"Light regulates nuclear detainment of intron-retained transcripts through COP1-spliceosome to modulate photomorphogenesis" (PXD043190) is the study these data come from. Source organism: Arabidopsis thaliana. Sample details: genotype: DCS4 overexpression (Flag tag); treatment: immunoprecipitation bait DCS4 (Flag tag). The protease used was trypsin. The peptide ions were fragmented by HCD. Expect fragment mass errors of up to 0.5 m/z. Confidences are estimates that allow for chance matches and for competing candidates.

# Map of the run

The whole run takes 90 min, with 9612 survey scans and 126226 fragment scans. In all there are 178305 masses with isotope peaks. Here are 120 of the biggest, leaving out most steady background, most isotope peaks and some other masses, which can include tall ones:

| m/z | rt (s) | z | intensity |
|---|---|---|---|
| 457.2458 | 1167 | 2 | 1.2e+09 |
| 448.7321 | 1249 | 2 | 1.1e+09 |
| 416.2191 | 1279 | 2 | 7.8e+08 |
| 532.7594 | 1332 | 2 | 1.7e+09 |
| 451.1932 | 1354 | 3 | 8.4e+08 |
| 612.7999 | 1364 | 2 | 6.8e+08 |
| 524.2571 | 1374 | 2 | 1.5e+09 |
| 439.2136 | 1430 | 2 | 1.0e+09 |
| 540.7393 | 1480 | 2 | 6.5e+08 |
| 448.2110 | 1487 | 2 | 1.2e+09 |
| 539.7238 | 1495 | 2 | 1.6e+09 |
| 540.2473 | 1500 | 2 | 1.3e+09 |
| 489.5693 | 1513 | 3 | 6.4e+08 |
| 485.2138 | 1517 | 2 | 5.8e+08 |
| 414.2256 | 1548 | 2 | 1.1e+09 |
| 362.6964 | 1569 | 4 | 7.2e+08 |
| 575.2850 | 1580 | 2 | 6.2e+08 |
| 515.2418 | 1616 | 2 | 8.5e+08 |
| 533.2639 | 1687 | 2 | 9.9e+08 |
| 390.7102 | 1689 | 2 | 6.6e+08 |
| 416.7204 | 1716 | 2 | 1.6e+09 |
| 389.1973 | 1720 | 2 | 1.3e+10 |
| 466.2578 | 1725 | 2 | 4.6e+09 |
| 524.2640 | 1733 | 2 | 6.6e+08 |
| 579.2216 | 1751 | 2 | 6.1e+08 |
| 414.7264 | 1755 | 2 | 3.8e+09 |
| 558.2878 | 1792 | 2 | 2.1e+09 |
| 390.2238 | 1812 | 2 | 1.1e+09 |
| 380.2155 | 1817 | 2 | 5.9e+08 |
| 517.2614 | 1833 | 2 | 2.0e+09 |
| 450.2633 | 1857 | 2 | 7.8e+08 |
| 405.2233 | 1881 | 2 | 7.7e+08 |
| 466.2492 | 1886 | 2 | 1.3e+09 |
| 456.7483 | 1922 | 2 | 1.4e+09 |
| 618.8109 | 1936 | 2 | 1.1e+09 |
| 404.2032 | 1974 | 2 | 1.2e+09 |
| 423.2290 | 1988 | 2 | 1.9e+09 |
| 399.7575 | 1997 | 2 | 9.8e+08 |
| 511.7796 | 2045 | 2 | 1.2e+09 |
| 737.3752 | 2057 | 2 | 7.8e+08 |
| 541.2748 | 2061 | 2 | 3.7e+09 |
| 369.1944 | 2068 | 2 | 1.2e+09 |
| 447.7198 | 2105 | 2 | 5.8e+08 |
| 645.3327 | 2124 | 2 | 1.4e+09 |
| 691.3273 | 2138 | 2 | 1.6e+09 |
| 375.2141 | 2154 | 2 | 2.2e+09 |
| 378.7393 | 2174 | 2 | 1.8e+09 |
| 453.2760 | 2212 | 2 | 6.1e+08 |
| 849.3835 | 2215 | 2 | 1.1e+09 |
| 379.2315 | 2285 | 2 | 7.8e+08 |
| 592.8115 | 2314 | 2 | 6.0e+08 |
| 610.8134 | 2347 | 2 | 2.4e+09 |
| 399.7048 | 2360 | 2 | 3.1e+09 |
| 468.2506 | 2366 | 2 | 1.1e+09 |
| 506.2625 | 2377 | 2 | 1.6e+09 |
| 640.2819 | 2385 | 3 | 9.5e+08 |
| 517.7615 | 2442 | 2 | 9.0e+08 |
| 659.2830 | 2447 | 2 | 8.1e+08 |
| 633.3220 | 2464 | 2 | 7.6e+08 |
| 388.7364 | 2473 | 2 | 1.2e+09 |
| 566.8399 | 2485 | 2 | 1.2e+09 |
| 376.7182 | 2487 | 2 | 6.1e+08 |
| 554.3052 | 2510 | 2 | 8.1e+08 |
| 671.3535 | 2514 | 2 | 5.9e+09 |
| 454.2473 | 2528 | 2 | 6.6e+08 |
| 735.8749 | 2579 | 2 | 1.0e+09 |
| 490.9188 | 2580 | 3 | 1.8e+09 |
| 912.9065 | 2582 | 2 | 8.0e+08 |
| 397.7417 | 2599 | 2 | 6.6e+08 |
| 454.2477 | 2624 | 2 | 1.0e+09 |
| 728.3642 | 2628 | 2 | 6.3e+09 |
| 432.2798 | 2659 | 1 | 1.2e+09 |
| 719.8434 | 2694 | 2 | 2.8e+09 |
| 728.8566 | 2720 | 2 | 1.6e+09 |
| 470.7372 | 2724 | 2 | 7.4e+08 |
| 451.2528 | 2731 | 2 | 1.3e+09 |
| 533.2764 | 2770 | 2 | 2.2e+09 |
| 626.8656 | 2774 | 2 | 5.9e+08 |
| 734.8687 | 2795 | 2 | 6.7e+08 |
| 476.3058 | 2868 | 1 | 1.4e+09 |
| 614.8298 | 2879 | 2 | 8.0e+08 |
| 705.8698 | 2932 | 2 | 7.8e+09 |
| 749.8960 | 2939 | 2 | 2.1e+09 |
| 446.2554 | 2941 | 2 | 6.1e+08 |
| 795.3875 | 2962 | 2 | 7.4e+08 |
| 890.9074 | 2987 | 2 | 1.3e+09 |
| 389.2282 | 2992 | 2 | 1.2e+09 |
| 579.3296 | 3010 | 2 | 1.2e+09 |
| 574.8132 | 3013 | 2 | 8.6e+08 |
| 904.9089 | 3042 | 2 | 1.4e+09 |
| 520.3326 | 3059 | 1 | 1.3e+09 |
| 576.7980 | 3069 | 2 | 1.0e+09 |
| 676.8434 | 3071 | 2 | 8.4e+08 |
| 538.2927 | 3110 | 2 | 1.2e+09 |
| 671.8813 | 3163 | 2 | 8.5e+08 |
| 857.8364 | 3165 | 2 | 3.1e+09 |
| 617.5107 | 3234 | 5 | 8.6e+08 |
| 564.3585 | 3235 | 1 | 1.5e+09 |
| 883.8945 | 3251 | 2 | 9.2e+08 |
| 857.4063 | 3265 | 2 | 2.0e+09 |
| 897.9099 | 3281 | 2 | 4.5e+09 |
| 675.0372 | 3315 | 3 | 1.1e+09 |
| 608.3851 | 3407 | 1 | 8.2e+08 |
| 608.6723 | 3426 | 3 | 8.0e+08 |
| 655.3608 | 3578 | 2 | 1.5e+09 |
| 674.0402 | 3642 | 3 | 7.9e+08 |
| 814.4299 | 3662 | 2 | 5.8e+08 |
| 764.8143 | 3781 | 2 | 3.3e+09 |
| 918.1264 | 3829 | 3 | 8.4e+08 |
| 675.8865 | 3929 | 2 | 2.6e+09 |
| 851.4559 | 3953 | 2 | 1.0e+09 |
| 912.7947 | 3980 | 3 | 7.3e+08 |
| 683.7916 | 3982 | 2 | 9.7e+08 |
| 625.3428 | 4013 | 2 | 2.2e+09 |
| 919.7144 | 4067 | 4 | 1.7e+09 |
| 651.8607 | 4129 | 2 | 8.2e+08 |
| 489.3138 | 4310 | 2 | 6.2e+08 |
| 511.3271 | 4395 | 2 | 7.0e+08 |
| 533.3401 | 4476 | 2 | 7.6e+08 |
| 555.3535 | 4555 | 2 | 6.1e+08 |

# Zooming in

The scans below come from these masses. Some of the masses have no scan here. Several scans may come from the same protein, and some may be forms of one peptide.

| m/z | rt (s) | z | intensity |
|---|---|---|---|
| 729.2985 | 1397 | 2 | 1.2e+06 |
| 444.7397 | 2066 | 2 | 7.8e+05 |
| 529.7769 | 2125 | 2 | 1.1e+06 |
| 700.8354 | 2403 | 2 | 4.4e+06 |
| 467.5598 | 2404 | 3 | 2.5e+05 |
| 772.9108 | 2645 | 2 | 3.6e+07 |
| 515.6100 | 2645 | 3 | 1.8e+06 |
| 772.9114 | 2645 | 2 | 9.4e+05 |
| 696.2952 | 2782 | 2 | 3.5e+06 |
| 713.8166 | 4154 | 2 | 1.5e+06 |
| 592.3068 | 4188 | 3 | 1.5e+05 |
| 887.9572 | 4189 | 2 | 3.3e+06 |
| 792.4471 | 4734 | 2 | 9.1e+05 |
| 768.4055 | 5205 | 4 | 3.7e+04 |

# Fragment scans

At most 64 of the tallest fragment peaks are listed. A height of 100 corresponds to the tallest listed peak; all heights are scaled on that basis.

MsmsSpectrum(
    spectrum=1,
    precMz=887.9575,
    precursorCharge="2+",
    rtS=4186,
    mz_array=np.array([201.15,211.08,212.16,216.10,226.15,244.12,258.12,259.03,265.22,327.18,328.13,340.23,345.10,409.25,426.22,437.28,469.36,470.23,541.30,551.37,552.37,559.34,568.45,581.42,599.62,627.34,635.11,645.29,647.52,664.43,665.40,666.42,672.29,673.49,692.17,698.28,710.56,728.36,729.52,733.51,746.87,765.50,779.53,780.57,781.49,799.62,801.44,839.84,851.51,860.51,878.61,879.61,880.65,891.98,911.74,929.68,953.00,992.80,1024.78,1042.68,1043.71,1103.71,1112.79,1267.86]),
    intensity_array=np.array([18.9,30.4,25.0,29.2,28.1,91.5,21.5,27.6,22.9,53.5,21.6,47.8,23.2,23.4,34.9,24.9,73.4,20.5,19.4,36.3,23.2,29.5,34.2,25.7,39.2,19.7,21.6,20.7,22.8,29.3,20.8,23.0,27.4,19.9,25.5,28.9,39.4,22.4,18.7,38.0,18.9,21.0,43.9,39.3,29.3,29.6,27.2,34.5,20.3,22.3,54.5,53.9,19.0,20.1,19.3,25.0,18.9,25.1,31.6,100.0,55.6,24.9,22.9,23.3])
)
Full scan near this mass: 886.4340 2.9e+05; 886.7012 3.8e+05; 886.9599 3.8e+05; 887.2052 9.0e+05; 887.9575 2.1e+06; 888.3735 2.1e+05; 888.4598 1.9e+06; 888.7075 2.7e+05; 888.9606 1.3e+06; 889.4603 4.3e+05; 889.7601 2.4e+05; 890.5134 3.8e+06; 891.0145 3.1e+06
Fragment matches: 265.22 is y2, 733.51 is y6, 1103.71 is y9, 666.42 is y11++, 244.12 is b2, 345.10 is b3, 559.34 is b5, 672.29 is b6, 801.44 is b7, 929.68 is b8, 1042.68 is b9, 226.15 is b2-H2O, 327.18 is b3-H2O, 426.22 is b4-H2O, 541.30 is b5-H2O, 216.10 is a2, 878.61 is prec-H2O++, 1043.71 is b9 isotope
Sequences that fit: {"NETVDLEKIPIEEVF": "very strong"}
From: ATPase 1, plasma membrane-type (AHA1, P20649) (or a close relative)

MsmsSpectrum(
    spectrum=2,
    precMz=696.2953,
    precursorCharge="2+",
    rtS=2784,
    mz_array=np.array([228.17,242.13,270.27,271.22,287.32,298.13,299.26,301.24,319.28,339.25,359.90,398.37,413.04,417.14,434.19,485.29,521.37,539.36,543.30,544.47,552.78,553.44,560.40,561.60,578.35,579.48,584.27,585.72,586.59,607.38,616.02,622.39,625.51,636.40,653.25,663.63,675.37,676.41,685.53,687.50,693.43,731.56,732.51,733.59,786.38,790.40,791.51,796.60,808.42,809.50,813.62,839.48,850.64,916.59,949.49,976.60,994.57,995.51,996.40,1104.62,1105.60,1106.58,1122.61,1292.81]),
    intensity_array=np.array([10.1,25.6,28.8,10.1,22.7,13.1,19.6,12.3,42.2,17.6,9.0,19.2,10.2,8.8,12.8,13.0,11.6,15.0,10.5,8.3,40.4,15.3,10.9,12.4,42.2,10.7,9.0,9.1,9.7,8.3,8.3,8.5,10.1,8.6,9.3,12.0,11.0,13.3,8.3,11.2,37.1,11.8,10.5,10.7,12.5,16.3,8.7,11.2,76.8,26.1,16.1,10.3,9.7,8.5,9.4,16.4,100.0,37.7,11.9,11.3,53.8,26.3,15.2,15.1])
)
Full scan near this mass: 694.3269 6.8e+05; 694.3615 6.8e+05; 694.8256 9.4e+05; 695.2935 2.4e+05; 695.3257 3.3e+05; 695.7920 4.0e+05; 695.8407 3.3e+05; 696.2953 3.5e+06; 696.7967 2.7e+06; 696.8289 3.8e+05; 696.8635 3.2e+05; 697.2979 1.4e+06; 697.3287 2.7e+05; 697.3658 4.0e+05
Fragment matches: 319.28 is y2, 434.19 is y3, 521.37 is y4, 578.35 is y5, 693.43 is y6, 808.42 is y7, 994.57 is y8, 1122.61 is y9, 270.27 is b3, 398.37 is b4, 301.24 is y2-H2O, 675.37 is y6-H2O, 790.40 is y7-H2O, 687.50 is prec-H2O++, 579.48 is y5 isotope, 791.51 is y7-H2O isotope, 809.50 is y7 isotope, 995.51 is y8 isotope
Sequences that fit: {"VGIQWDDGSDYH": "very strong"}
From: Jacalin-related lectin 11 (JAL11, Q5XF82)

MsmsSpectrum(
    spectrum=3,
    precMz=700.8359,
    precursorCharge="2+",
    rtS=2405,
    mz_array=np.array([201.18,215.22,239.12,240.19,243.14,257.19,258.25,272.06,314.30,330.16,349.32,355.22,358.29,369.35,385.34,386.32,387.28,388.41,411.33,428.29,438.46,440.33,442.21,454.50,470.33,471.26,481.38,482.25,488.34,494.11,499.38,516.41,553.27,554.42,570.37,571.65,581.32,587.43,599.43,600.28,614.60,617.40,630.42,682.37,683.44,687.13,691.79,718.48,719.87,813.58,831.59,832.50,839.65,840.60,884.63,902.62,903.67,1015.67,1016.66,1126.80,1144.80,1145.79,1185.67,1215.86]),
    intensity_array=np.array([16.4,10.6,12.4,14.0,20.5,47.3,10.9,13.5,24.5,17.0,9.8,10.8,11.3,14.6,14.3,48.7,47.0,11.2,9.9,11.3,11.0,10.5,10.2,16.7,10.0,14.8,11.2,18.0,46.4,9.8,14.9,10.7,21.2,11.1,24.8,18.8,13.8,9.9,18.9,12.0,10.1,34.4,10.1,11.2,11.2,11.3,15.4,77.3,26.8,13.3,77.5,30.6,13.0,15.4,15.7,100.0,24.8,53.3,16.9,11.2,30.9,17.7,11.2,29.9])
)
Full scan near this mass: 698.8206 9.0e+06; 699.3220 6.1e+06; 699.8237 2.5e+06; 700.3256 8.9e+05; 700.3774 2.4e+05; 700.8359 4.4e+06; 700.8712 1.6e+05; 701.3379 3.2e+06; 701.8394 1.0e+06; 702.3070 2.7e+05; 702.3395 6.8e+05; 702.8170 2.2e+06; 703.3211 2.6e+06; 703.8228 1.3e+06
Fragment matches: 243.14 is y2, 330.16 is y3, 488.34 is y5, 617.40 is y6, 718.48 is y7, 831.59 is y8, 902.62 is y9, 1015.67 is y10, 1144.80 is y11, 1215.86 is y12, 257.19 is b3, 386.32 is b4, 499.38 is b5, 570.37 is b6, 470.33 is y5-H2O, 239.12 is b3-H2O, 240.19 is b3-NH3, 481.38 is b5-H2O, 482.25 is b5-NH3, 553.27 is b6-NH3, 358.29 is a4, 369.35 is b4-NH3 or y4-H2O, 599.43 is y6-H2O or y12-H2O++, 832.50 is y8 isotope, 903.67 is y9 isotope, 1016.66 is y10 isotope, 1145.79 is y11 isotope
Sequences that fit: {"NAAELALTETGSSH": "very strong"}
From: UDP-glycosyltransferase 88A1 (UGT88A1, Q9LK73)

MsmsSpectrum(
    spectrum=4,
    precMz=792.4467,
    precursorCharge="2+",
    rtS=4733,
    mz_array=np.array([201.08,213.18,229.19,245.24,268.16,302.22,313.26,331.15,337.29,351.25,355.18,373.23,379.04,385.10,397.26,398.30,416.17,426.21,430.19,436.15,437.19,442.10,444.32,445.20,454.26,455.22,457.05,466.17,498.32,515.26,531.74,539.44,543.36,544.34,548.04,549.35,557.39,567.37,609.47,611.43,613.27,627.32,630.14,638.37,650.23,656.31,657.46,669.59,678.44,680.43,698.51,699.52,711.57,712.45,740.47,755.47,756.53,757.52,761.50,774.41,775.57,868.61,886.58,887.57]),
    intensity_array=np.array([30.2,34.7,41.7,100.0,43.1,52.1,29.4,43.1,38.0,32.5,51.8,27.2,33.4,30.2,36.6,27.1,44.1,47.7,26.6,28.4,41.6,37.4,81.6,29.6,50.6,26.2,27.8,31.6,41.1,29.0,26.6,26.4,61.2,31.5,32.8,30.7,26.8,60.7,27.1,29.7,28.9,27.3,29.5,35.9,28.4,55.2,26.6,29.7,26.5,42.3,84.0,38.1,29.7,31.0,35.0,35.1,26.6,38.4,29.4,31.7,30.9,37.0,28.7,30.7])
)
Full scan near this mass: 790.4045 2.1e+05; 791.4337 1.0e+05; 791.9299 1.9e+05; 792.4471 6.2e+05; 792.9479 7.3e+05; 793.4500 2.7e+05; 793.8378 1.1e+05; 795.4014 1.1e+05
Fragment matches: 245.24 is y2, 698.51 is y7, 331.15 is b4, 444.32 is b5, 543.36 is b6, 656.31 is b7, 757.52 is b8, 886.58 is b9, 313.26 is b4-H2O, 426.21 is b5-H2O, 638.37 is b7-H2O, 515.26 is a6, 445.20 is b5 isotope, 657.46 is b7 isotope, 699.52 is y7 isotope
Sequences that fit: {"GASDIVLTEPGLSVII": "very strong"}
From: ATPase 1, plasma membrane-type (AHA1, P20649) (or a close relative)

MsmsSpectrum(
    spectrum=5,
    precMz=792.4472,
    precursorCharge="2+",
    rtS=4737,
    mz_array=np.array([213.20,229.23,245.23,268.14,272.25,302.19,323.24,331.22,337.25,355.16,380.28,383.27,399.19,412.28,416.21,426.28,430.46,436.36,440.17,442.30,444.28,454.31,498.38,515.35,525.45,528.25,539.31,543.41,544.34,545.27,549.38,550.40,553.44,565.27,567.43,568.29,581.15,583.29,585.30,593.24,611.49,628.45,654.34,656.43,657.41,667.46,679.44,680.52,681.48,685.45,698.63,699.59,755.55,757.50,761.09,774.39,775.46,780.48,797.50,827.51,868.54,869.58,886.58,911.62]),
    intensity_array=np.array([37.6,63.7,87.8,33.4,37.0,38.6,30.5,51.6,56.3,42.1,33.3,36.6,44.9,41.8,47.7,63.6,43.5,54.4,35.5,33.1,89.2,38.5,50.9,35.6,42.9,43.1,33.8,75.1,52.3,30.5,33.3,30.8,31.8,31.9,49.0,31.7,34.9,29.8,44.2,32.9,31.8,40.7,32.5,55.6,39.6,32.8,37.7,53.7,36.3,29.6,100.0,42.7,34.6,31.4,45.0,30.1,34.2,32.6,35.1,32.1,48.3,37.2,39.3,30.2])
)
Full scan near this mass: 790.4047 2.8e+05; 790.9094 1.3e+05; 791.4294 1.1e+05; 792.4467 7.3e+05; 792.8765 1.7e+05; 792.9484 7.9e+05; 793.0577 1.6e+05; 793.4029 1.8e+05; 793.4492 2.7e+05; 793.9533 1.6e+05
Same precursor as scan 4 and at about the same time. Recurring here: that scan's b4, b5, b6, b7, b8, b9, y2 and y7.
Fragment matches: 245.23 is y2, 698.63 is y7, 827.51 is y8, 331.22 is b4, 444.28 is b5, 543.41 is b6, 656.43 is b7, 757.50 is b8, 886.58 is b9, 426.28 is b5-H2O, 699.59 is y7 isotope
Sequences that fit: {"GASDIVLTEPGLSVII": "very strong"}
From: ATPase 1, plasma membrane-type (AHA1, P20649) (or a close relative)

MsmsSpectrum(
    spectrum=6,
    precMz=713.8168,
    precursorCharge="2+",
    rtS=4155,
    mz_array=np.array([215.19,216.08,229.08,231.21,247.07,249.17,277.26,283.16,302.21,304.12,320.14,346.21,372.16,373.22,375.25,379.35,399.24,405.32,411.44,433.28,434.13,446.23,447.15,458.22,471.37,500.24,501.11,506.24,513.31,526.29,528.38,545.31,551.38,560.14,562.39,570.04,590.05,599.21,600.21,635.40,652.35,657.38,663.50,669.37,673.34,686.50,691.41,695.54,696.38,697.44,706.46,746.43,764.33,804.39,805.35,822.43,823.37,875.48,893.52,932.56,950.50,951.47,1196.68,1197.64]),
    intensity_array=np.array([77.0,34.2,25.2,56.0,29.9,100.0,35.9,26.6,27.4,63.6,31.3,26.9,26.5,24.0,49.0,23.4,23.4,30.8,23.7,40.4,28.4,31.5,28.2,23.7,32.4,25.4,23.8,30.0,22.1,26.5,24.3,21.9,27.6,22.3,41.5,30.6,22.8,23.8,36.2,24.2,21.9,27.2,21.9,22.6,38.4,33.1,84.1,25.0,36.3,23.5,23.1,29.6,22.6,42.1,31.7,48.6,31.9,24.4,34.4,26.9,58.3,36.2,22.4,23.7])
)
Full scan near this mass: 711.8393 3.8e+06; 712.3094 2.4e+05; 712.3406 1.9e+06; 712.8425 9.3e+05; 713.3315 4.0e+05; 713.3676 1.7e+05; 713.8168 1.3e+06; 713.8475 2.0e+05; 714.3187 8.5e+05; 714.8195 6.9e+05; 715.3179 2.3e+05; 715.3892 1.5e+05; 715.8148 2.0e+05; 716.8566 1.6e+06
Fragment matches: 346.21 is y3, 249.17 is b2, 320.14 is b3, 433.28 is b4, 562.39 is b5, 691.41 is b6, 822.43 is b7, 893.52 is b8, 950.50 is b9, 1196.68 is b11, 302.21 is b3-H2O, 673.34 is b6-H2O, 804.39 is b7-H2O, 875.48 is b8-H2O, 932.56 is b9-H2O, 405.32 is a4, 231.21 is y2 or b2-H2O, 823.37 is b7 isotope, 951.47 is b9 isotope
Sequences that fit: {"M(+15.99)TAIEEMAGMDVL": "very strong"}
From: ATPase 1, plasma membrane-type (AHA1, P20649) (or a close relative)

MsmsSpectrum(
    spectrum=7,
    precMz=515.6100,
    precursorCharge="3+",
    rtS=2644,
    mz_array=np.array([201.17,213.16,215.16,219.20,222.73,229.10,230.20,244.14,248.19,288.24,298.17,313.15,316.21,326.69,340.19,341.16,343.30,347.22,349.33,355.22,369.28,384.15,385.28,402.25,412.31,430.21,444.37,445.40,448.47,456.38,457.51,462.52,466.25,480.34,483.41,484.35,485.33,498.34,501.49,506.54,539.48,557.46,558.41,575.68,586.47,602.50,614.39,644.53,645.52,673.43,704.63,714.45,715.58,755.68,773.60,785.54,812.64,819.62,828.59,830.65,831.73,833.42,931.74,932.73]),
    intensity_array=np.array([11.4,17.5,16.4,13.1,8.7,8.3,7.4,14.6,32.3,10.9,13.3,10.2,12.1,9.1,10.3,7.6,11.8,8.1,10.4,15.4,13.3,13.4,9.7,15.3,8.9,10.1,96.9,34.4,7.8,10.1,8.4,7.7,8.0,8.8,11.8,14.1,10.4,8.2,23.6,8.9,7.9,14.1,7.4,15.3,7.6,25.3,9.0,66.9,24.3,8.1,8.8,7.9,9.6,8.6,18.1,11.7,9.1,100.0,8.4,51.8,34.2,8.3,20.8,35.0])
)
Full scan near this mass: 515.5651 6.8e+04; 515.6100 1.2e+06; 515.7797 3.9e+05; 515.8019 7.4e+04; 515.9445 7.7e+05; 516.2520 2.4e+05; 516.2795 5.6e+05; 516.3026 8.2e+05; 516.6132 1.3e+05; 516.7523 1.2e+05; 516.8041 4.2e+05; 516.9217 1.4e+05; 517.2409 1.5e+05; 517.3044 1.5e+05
Fragment matches: 248.19 is y2, 347.22 is y3, 444.37 is y4, 557.46 is y5, 644.53 is y6, 773.60 is y7, 830.65 is y8, 931.74 is y9, 466.25 is y9++, 215.16 is b2, 343.30 is b3, 430.21 is b4, 501.49 is b5, 614.39 is b6, 715.58 is b7, 539.48 is y5-H2O, 714.45 is y14-H2O++, 412.31 is b4-H2O, 483.41 is b5-H2O, 484.35 is b5-NH3, 586.47 is a6, 445.40 is y4 isotope, 645.52 is y6 isotope, 831.73 is y8 isotope
Sequences that fit: {"VDQSALTGESLPVTK": "very strong"}
From: ATPase 1, plasma membrane-type (AHA1, P20649) (or a close relative)

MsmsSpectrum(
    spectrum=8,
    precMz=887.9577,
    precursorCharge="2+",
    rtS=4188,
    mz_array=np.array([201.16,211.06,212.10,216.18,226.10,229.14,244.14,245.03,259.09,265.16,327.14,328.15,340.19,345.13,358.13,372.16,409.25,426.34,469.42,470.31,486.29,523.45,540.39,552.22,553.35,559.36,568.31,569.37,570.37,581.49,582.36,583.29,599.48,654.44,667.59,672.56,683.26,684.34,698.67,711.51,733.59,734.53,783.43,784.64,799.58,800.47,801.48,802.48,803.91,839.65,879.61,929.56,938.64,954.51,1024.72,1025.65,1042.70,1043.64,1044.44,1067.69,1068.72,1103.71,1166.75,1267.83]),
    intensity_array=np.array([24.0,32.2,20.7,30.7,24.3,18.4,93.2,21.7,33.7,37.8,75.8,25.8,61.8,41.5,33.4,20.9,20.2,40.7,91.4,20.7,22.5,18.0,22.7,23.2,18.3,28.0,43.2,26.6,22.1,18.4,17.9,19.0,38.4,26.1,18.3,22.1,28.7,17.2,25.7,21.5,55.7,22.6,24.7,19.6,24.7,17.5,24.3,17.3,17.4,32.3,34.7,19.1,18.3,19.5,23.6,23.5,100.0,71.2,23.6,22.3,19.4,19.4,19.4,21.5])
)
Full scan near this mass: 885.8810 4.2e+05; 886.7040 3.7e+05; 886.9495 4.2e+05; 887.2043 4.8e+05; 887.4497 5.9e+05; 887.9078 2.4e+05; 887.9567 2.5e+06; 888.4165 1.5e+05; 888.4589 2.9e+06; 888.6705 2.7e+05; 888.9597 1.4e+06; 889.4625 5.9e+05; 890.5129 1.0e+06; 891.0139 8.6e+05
Same precursor as scan 1 and at about the same time. Recurring here: scan 1's b5, b6, b7, b8, b9, y2, y6 and y9.
Fragment matches: 265.16 is y2, 523.45 is y4, 733.59 is y6, 1103.71 is y9, 244.14 is b2, 345.13 is b3, 559.36 is b5, 672.56 is b6, 801.48 is b7, 929.56 is b8, 1042.70 is b9, 226.10 is b2-H2O, 327.14 is b3-H2O, 426.34 is b4-H2O, 654.44 is b6-H2O, 783.43 is b7-H2O, 1024.72 is b9-H2O, 216.18 is a2, 734.53 is y6 isotope, 1043.64 is b9 isotope
Sequences that fit: {"NETVDLEKIPIEEVF": "very strong"}
From: ATPase 1, plasma membrane-type (AHA1, P20649) (or a close relative)

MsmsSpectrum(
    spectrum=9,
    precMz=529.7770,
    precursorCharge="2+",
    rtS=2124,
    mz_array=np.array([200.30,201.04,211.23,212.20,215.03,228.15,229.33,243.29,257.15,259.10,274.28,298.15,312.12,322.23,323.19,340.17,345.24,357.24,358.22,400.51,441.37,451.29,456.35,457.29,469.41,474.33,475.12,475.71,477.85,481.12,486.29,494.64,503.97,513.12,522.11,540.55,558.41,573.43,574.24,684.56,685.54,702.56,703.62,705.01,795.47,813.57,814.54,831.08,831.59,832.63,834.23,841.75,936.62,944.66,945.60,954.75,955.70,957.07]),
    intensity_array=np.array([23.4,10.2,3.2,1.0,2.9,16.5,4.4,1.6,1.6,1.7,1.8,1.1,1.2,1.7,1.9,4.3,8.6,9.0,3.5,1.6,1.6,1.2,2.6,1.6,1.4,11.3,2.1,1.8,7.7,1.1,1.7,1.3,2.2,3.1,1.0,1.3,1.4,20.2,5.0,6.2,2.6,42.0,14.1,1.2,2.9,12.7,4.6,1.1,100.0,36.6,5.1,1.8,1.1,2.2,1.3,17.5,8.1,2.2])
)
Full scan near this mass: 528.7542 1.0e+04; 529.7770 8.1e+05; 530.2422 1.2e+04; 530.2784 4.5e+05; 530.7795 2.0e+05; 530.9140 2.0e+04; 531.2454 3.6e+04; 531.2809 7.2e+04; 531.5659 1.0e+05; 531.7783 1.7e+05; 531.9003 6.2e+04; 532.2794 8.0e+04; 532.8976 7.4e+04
Fragment matches: 345.24 is y3, 474.33 is y4, 573.43 is y5, 702.56 is y6, 831.59 is y7, 944.66 is y8, 228.15 is b2, 357.24 is b3, 456.35 is y4-H2O, 684.56 is y6-H2O, 211.23 is b2-NH3, 340.17 is b3-NH3, 200.30 is a2, 574.24 is y5 isotope, 685.54 is y6-H2O isotope, 703.62 is y6 isotope, 832.63 is y7 isotope, 945.60 is y8 isotope
Sequences that fit: {"NLEEVEAVR": "very strong"}
From: Glutathione S-transferase U1 (GSTU1, Q9ZW30)

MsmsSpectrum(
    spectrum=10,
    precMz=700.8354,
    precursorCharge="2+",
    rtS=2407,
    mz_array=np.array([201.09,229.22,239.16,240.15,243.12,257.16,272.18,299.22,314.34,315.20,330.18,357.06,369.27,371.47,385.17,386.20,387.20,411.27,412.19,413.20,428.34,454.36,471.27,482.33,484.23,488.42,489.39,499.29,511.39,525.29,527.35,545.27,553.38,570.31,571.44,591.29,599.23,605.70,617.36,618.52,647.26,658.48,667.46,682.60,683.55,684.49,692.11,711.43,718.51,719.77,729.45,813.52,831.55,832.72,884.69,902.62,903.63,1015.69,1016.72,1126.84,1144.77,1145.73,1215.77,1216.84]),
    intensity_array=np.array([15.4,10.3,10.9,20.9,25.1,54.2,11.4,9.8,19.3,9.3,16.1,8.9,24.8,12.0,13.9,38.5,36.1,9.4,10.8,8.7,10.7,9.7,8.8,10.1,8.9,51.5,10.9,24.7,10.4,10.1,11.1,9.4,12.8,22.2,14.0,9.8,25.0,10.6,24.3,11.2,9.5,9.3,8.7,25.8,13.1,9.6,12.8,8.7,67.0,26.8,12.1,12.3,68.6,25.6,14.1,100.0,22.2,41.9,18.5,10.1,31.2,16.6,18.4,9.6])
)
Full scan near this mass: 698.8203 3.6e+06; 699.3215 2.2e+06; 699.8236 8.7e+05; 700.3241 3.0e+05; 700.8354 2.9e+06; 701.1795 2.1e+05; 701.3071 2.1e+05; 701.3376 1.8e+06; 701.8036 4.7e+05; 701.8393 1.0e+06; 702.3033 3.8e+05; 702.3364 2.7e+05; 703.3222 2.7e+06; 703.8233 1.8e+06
Same precursor as scan 3 and at about the same time. The peaks in common include scan 3's y5, y6, y7, y8, y9, y10, y11 and y12.
Fragment matches: 243.12 is y2, 330.18 is y3, 488.42 is y5, 617.36 is y6, 718.51 is y7, 831.55 is y8, 902.62 is y9, 1015.69 is y10, 1144.77 is y11, 1215.77 is y12, 257.16 is b3, 386.20 is b4, 499.29 is b5, 570.31 is b6, 813.52 is y8-H2O, 239.16 is b3-H2O, 240.15 is b3-NH3, 482.33 is b5-NH3, 553.38 is b6-NH3, 229.22 is a3, 369.27 is b4-NH3 or y4-H2O, 471.27 is a5 or y5-NH3, 692.11 is prec-H2O++, 489.39 is y5 isotope, 618.52 is y6 isotope, 832.72 is y8 isotope, 903.63 is y9 isotope, 1016.72 is y10 isotope, 1145.73 is y11 isotope, 1216.84 is y12 isotope
Sequences that fit: {"NAAELALTETGSSH": "very strong"}
From: UDP-glycosyltransferase 88A1 (UGT88A1, Q9LK73)

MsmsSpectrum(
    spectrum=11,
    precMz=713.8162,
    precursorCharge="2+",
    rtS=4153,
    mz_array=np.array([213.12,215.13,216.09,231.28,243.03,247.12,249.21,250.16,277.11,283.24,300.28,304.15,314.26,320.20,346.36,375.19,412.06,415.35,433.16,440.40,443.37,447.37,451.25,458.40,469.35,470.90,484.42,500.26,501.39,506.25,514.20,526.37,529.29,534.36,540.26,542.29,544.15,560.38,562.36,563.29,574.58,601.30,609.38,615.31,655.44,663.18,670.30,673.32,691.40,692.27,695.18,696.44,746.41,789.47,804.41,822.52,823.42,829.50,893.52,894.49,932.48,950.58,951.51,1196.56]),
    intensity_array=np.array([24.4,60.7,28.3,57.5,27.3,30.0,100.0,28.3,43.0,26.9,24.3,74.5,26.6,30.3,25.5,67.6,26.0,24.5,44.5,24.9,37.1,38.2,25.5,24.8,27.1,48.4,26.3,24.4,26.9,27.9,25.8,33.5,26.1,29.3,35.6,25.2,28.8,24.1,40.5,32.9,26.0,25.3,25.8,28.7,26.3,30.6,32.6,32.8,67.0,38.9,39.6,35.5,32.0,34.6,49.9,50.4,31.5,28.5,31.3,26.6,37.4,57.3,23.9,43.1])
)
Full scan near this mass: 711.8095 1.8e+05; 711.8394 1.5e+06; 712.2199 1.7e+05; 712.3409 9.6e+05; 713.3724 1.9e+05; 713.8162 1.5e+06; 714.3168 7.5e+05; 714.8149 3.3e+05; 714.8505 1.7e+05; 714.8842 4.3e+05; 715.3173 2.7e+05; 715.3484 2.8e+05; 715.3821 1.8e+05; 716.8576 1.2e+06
The same precursor as scan 6 and at about the same time. Shared peaks include that scan's b3, b5, b6, b7, b8, b9, b11 and y3.
Fragment matches: 231.28 is y2, 346.36 is y3, 534.36 is y5, 249.21 is b2, 320.20 is b3, 562.36 is b5, 691.40 is b6, 822.52 is b7, 893.52 is b8, 950.58 is b9, 1196.56 is b11, 415.35 is b4-H2O, 804.41 is b7-H2O, 932.48 is b9-H2O, 692.27 is b6 isotope, 823.42 is b7 isotope, 951.51 is b9 isotope
Sequences that fit: {"M(+15.99)TAIEEMAGMDVL": "very strong"}
From: ATPase 1, plasma membrane-type (AHA1, P20649) (or a close relative)

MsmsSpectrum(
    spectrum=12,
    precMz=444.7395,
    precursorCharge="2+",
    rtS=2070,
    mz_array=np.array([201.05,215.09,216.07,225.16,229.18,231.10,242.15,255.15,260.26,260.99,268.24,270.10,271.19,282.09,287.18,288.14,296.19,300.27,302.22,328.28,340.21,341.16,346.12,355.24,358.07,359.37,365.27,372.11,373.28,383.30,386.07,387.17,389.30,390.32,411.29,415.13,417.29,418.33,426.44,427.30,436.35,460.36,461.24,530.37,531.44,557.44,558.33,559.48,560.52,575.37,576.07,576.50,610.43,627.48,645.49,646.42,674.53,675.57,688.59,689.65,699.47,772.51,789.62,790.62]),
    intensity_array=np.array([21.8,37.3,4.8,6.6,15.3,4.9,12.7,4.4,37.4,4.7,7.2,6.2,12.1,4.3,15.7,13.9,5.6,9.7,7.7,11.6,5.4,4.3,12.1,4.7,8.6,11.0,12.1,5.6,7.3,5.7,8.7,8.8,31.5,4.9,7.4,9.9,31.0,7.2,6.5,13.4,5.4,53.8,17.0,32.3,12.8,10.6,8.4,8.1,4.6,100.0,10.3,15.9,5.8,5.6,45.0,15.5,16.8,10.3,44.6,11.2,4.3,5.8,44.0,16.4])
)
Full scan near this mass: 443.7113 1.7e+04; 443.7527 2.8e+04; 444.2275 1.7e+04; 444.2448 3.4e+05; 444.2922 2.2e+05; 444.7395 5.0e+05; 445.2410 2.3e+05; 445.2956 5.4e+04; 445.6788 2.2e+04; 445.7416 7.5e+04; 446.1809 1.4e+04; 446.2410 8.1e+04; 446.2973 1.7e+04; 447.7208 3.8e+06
Fragment matches: nothing assigned
Sequences that fit: unknown

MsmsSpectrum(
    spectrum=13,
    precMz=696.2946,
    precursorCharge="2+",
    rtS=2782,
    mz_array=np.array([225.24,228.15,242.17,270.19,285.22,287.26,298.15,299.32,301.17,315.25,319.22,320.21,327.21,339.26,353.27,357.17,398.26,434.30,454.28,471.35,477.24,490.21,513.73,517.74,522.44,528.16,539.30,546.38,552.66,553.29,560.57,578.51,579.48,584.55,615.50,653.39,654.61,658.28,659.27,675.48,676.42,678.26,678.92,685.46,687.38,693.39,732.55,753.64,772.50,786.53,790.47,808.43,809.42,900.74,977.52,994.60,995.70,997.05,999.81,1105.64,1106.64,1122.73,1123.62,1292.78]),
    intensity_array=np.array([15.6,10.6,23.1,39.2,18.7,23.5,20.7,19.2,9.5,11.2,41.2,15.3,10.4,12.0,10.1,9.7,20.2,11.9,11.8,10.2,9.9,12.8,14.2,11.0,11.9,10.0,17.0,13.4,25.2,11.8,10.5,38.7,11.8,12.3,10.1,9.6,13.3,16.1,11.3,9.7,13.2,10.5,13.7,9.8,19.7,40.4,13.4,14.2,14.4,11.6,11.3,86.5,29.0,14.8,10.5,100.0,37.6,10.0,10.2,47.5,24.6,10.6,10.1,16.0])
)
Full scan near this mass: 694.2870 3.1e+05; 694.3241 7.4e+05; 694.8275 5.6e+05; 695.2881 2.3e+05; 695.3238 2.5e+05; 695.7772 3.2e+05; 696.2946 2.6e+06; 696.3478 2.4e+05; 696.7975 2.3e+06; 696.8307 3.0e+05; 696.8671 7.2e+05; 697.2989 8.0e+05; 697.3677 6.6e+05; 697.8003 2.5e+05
The same precursor as scan 2 and at about the same time. The peaks in common include scan 2's b4, y2, y3, y5, y6, y7, y8 and y9.
Fragment matches: 319.22 is y2, 434.30 is y3, 578.51 is y5, 693.39 is y6, 808.43 is y7, 994.60 is y8, 1122.73 is y9, 1292.78 is y11, 270.19 is b3, 398.26 is b4, 584.55 is b5, 301.17 is y2-H2O, 242.17 is a3, 687.38 is prec-H2O++, 579.48 is y5 isotope, 809.42 is y7 isotope, 995.70 is y8 isotope
Sequences that fit: {"VGIQWDDGSDYH": "very strong"}
From: Jacalin-related lectin 11 (JAL11, Q5XF82)

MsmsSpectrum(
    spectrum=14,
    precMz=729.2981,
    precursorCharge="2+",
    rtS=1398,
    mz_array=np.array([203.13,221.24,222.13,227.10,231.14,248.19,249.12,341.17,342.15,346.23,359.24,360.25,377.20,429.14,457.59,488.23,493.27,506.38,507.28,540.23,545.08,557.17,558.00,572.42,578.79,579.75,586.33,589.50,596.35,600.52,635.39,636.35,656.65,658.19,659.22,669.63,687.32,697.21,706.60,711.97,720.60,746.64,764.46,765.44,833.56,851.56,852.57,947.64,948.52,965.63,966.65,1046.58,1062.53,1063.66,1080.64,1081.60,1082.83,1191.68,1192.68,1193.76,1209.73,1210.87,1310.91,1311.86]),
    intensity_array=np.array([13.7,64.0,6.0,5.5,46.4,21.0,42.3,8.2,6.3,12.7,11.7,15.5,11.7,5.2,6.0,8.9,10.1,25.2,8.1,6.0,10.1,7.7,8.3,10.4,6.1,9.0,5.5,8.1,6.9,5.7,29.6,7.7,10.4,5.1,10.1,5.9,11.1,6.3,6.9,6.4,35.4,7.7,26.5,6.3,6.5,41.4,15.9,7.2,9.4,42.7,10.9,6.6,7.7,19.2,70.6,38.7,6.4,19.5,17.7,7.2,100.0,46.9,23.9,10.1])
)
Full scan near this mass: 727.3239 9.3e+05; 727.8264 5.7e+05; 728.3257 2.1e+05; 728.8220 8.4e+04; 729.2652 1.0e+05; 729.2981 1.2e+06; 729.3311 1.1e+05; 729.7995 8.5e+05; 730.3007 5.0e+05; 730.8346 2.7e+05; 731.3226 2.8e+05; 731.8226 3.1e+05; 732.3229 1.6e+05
Fragment matches: 248.19 is y2, 377.20 is y3, 506.38 is y4, 635.39 is y5, 764.46 is y6, 851.56 is y7, 965.63 is y8, 1080.64 is y9, 1209.73 is y10, 1310.91 is y11, 249.12 is b2, 493.27 is b4, 359.24 is y3-H2O, 746.64 is y6-H2O, 833.56 is y7-H2O, 947.64 is y8-H2O, 948.52 is y8-NH3, 1062.53 is y9-H2O, 1191.68 is y10-H2O, 360.25 is b3-H2O, 589.50 is b5-H2O, 221.24 is a2, 1063.66 is b9-H2O or y9-NH3, 720.60 is prec-H2O++, 507.28 is y4 isotope, 636.35 is y5 isotope, 765.44 is y6 isotope, 852.57 is y7 isotope, 966.65 is y8 isotope, 1210.87 is y10 isotope, 1311.86 is y11 isotope
Sequences that fit: {"FTEDNSEEEETK": "very strong"}
From: E3 ubiquitin-protein ligase CSU1 (CSU1, Q9SY88)

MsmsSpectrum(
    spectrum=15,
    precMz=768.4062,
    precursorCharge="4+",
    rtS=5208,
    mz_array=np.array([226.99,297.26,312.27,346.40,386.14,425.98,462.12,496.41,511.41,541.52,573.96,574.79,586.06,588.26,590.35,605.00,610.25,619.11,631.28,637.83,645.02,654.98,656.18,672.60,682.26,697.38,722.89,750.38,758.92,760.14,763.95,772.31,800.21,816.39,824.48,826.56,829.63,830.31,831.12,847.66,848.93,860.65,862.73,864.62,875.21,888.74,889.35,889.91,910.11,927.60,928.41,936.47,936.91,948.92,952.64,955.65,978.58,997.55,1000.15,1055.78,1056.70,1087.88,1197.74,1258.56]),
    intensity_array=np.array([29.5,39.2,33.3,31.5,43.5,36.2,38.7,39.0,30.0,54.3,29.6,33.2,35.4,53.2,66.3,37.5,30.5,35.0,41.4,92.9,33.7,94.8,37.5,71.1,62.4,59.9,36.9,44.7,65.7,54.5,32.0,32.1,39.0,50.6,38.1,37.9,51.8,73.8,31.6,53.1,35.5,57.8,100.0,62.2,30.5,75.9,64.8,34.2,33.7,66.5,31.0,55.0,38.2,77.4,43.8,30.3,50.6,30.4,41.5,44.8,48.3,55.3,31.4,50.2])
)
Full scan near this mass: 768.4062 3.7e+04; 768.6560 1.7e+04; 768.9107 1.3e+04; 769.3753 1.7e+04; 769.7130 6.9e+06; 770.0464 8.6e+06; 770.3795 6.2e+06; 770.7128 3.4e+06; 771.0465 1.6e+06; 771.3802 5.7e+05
Fragment matches: nothing assigned
Sequences that fit: no peptide assigned

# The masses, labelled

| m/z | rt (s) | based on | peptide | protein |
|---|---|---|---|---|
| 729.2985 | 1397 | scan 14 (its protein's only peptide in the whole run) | FTEDNSEEEETK | CSU1 (rests on one peptide) |
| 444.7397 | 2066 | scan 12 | unknown | - |
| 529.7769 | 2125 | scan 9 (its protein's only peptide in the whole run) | NLEEVEAVR | GSTU1 (rests on one peptide) |
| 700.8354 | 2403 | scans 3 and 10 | NAAELALTETGSSH | UGT88A1 |
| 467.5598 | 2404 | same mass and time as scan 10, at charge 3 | NAAELALTETGSSH | UGT88A1 |
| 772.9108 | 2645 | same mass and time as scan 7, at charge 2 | VDQSALTGESLPVTK | AHA1 (or a close relative) |
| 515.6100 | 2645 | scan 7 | VDQSALTGESLPVTK | AHA1 (or a close relative) |
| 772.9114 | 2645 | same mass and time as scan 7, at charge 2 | VDQSALTGESLPVTK | AHA1 (or a close relative) |
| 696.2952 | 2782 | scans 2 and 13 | VGIQWDDGSDYH | JAL11 |
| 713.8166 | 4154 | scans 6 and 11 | M(+15.99)TAIEEMAGMDVL | AHA1 (or a close relative) |
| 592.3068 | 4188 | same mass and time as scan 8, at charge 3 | NETVDLEKIPIEEVF | AHA1 (or a close relative) |
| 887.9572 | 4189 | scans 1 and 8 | NETVDLEKIPIEEVF | AHA1 (or a close relative) |
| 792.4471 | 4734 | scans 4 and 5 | GASDIVLTEPGLSVII | AHA1 (or a close relative) |
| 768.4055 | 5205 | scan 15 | unknown | - |

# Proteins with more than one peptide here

- Scans 1, 4, 5, 6, 7, 8 and 11: 4 peptides of ATPase 1, plasma membrane-type (AHA1, P20649). These scans cover residues 9-23, 176-190, 314-326 and 614-629 of its 949 residues. Each could also come from a close relative.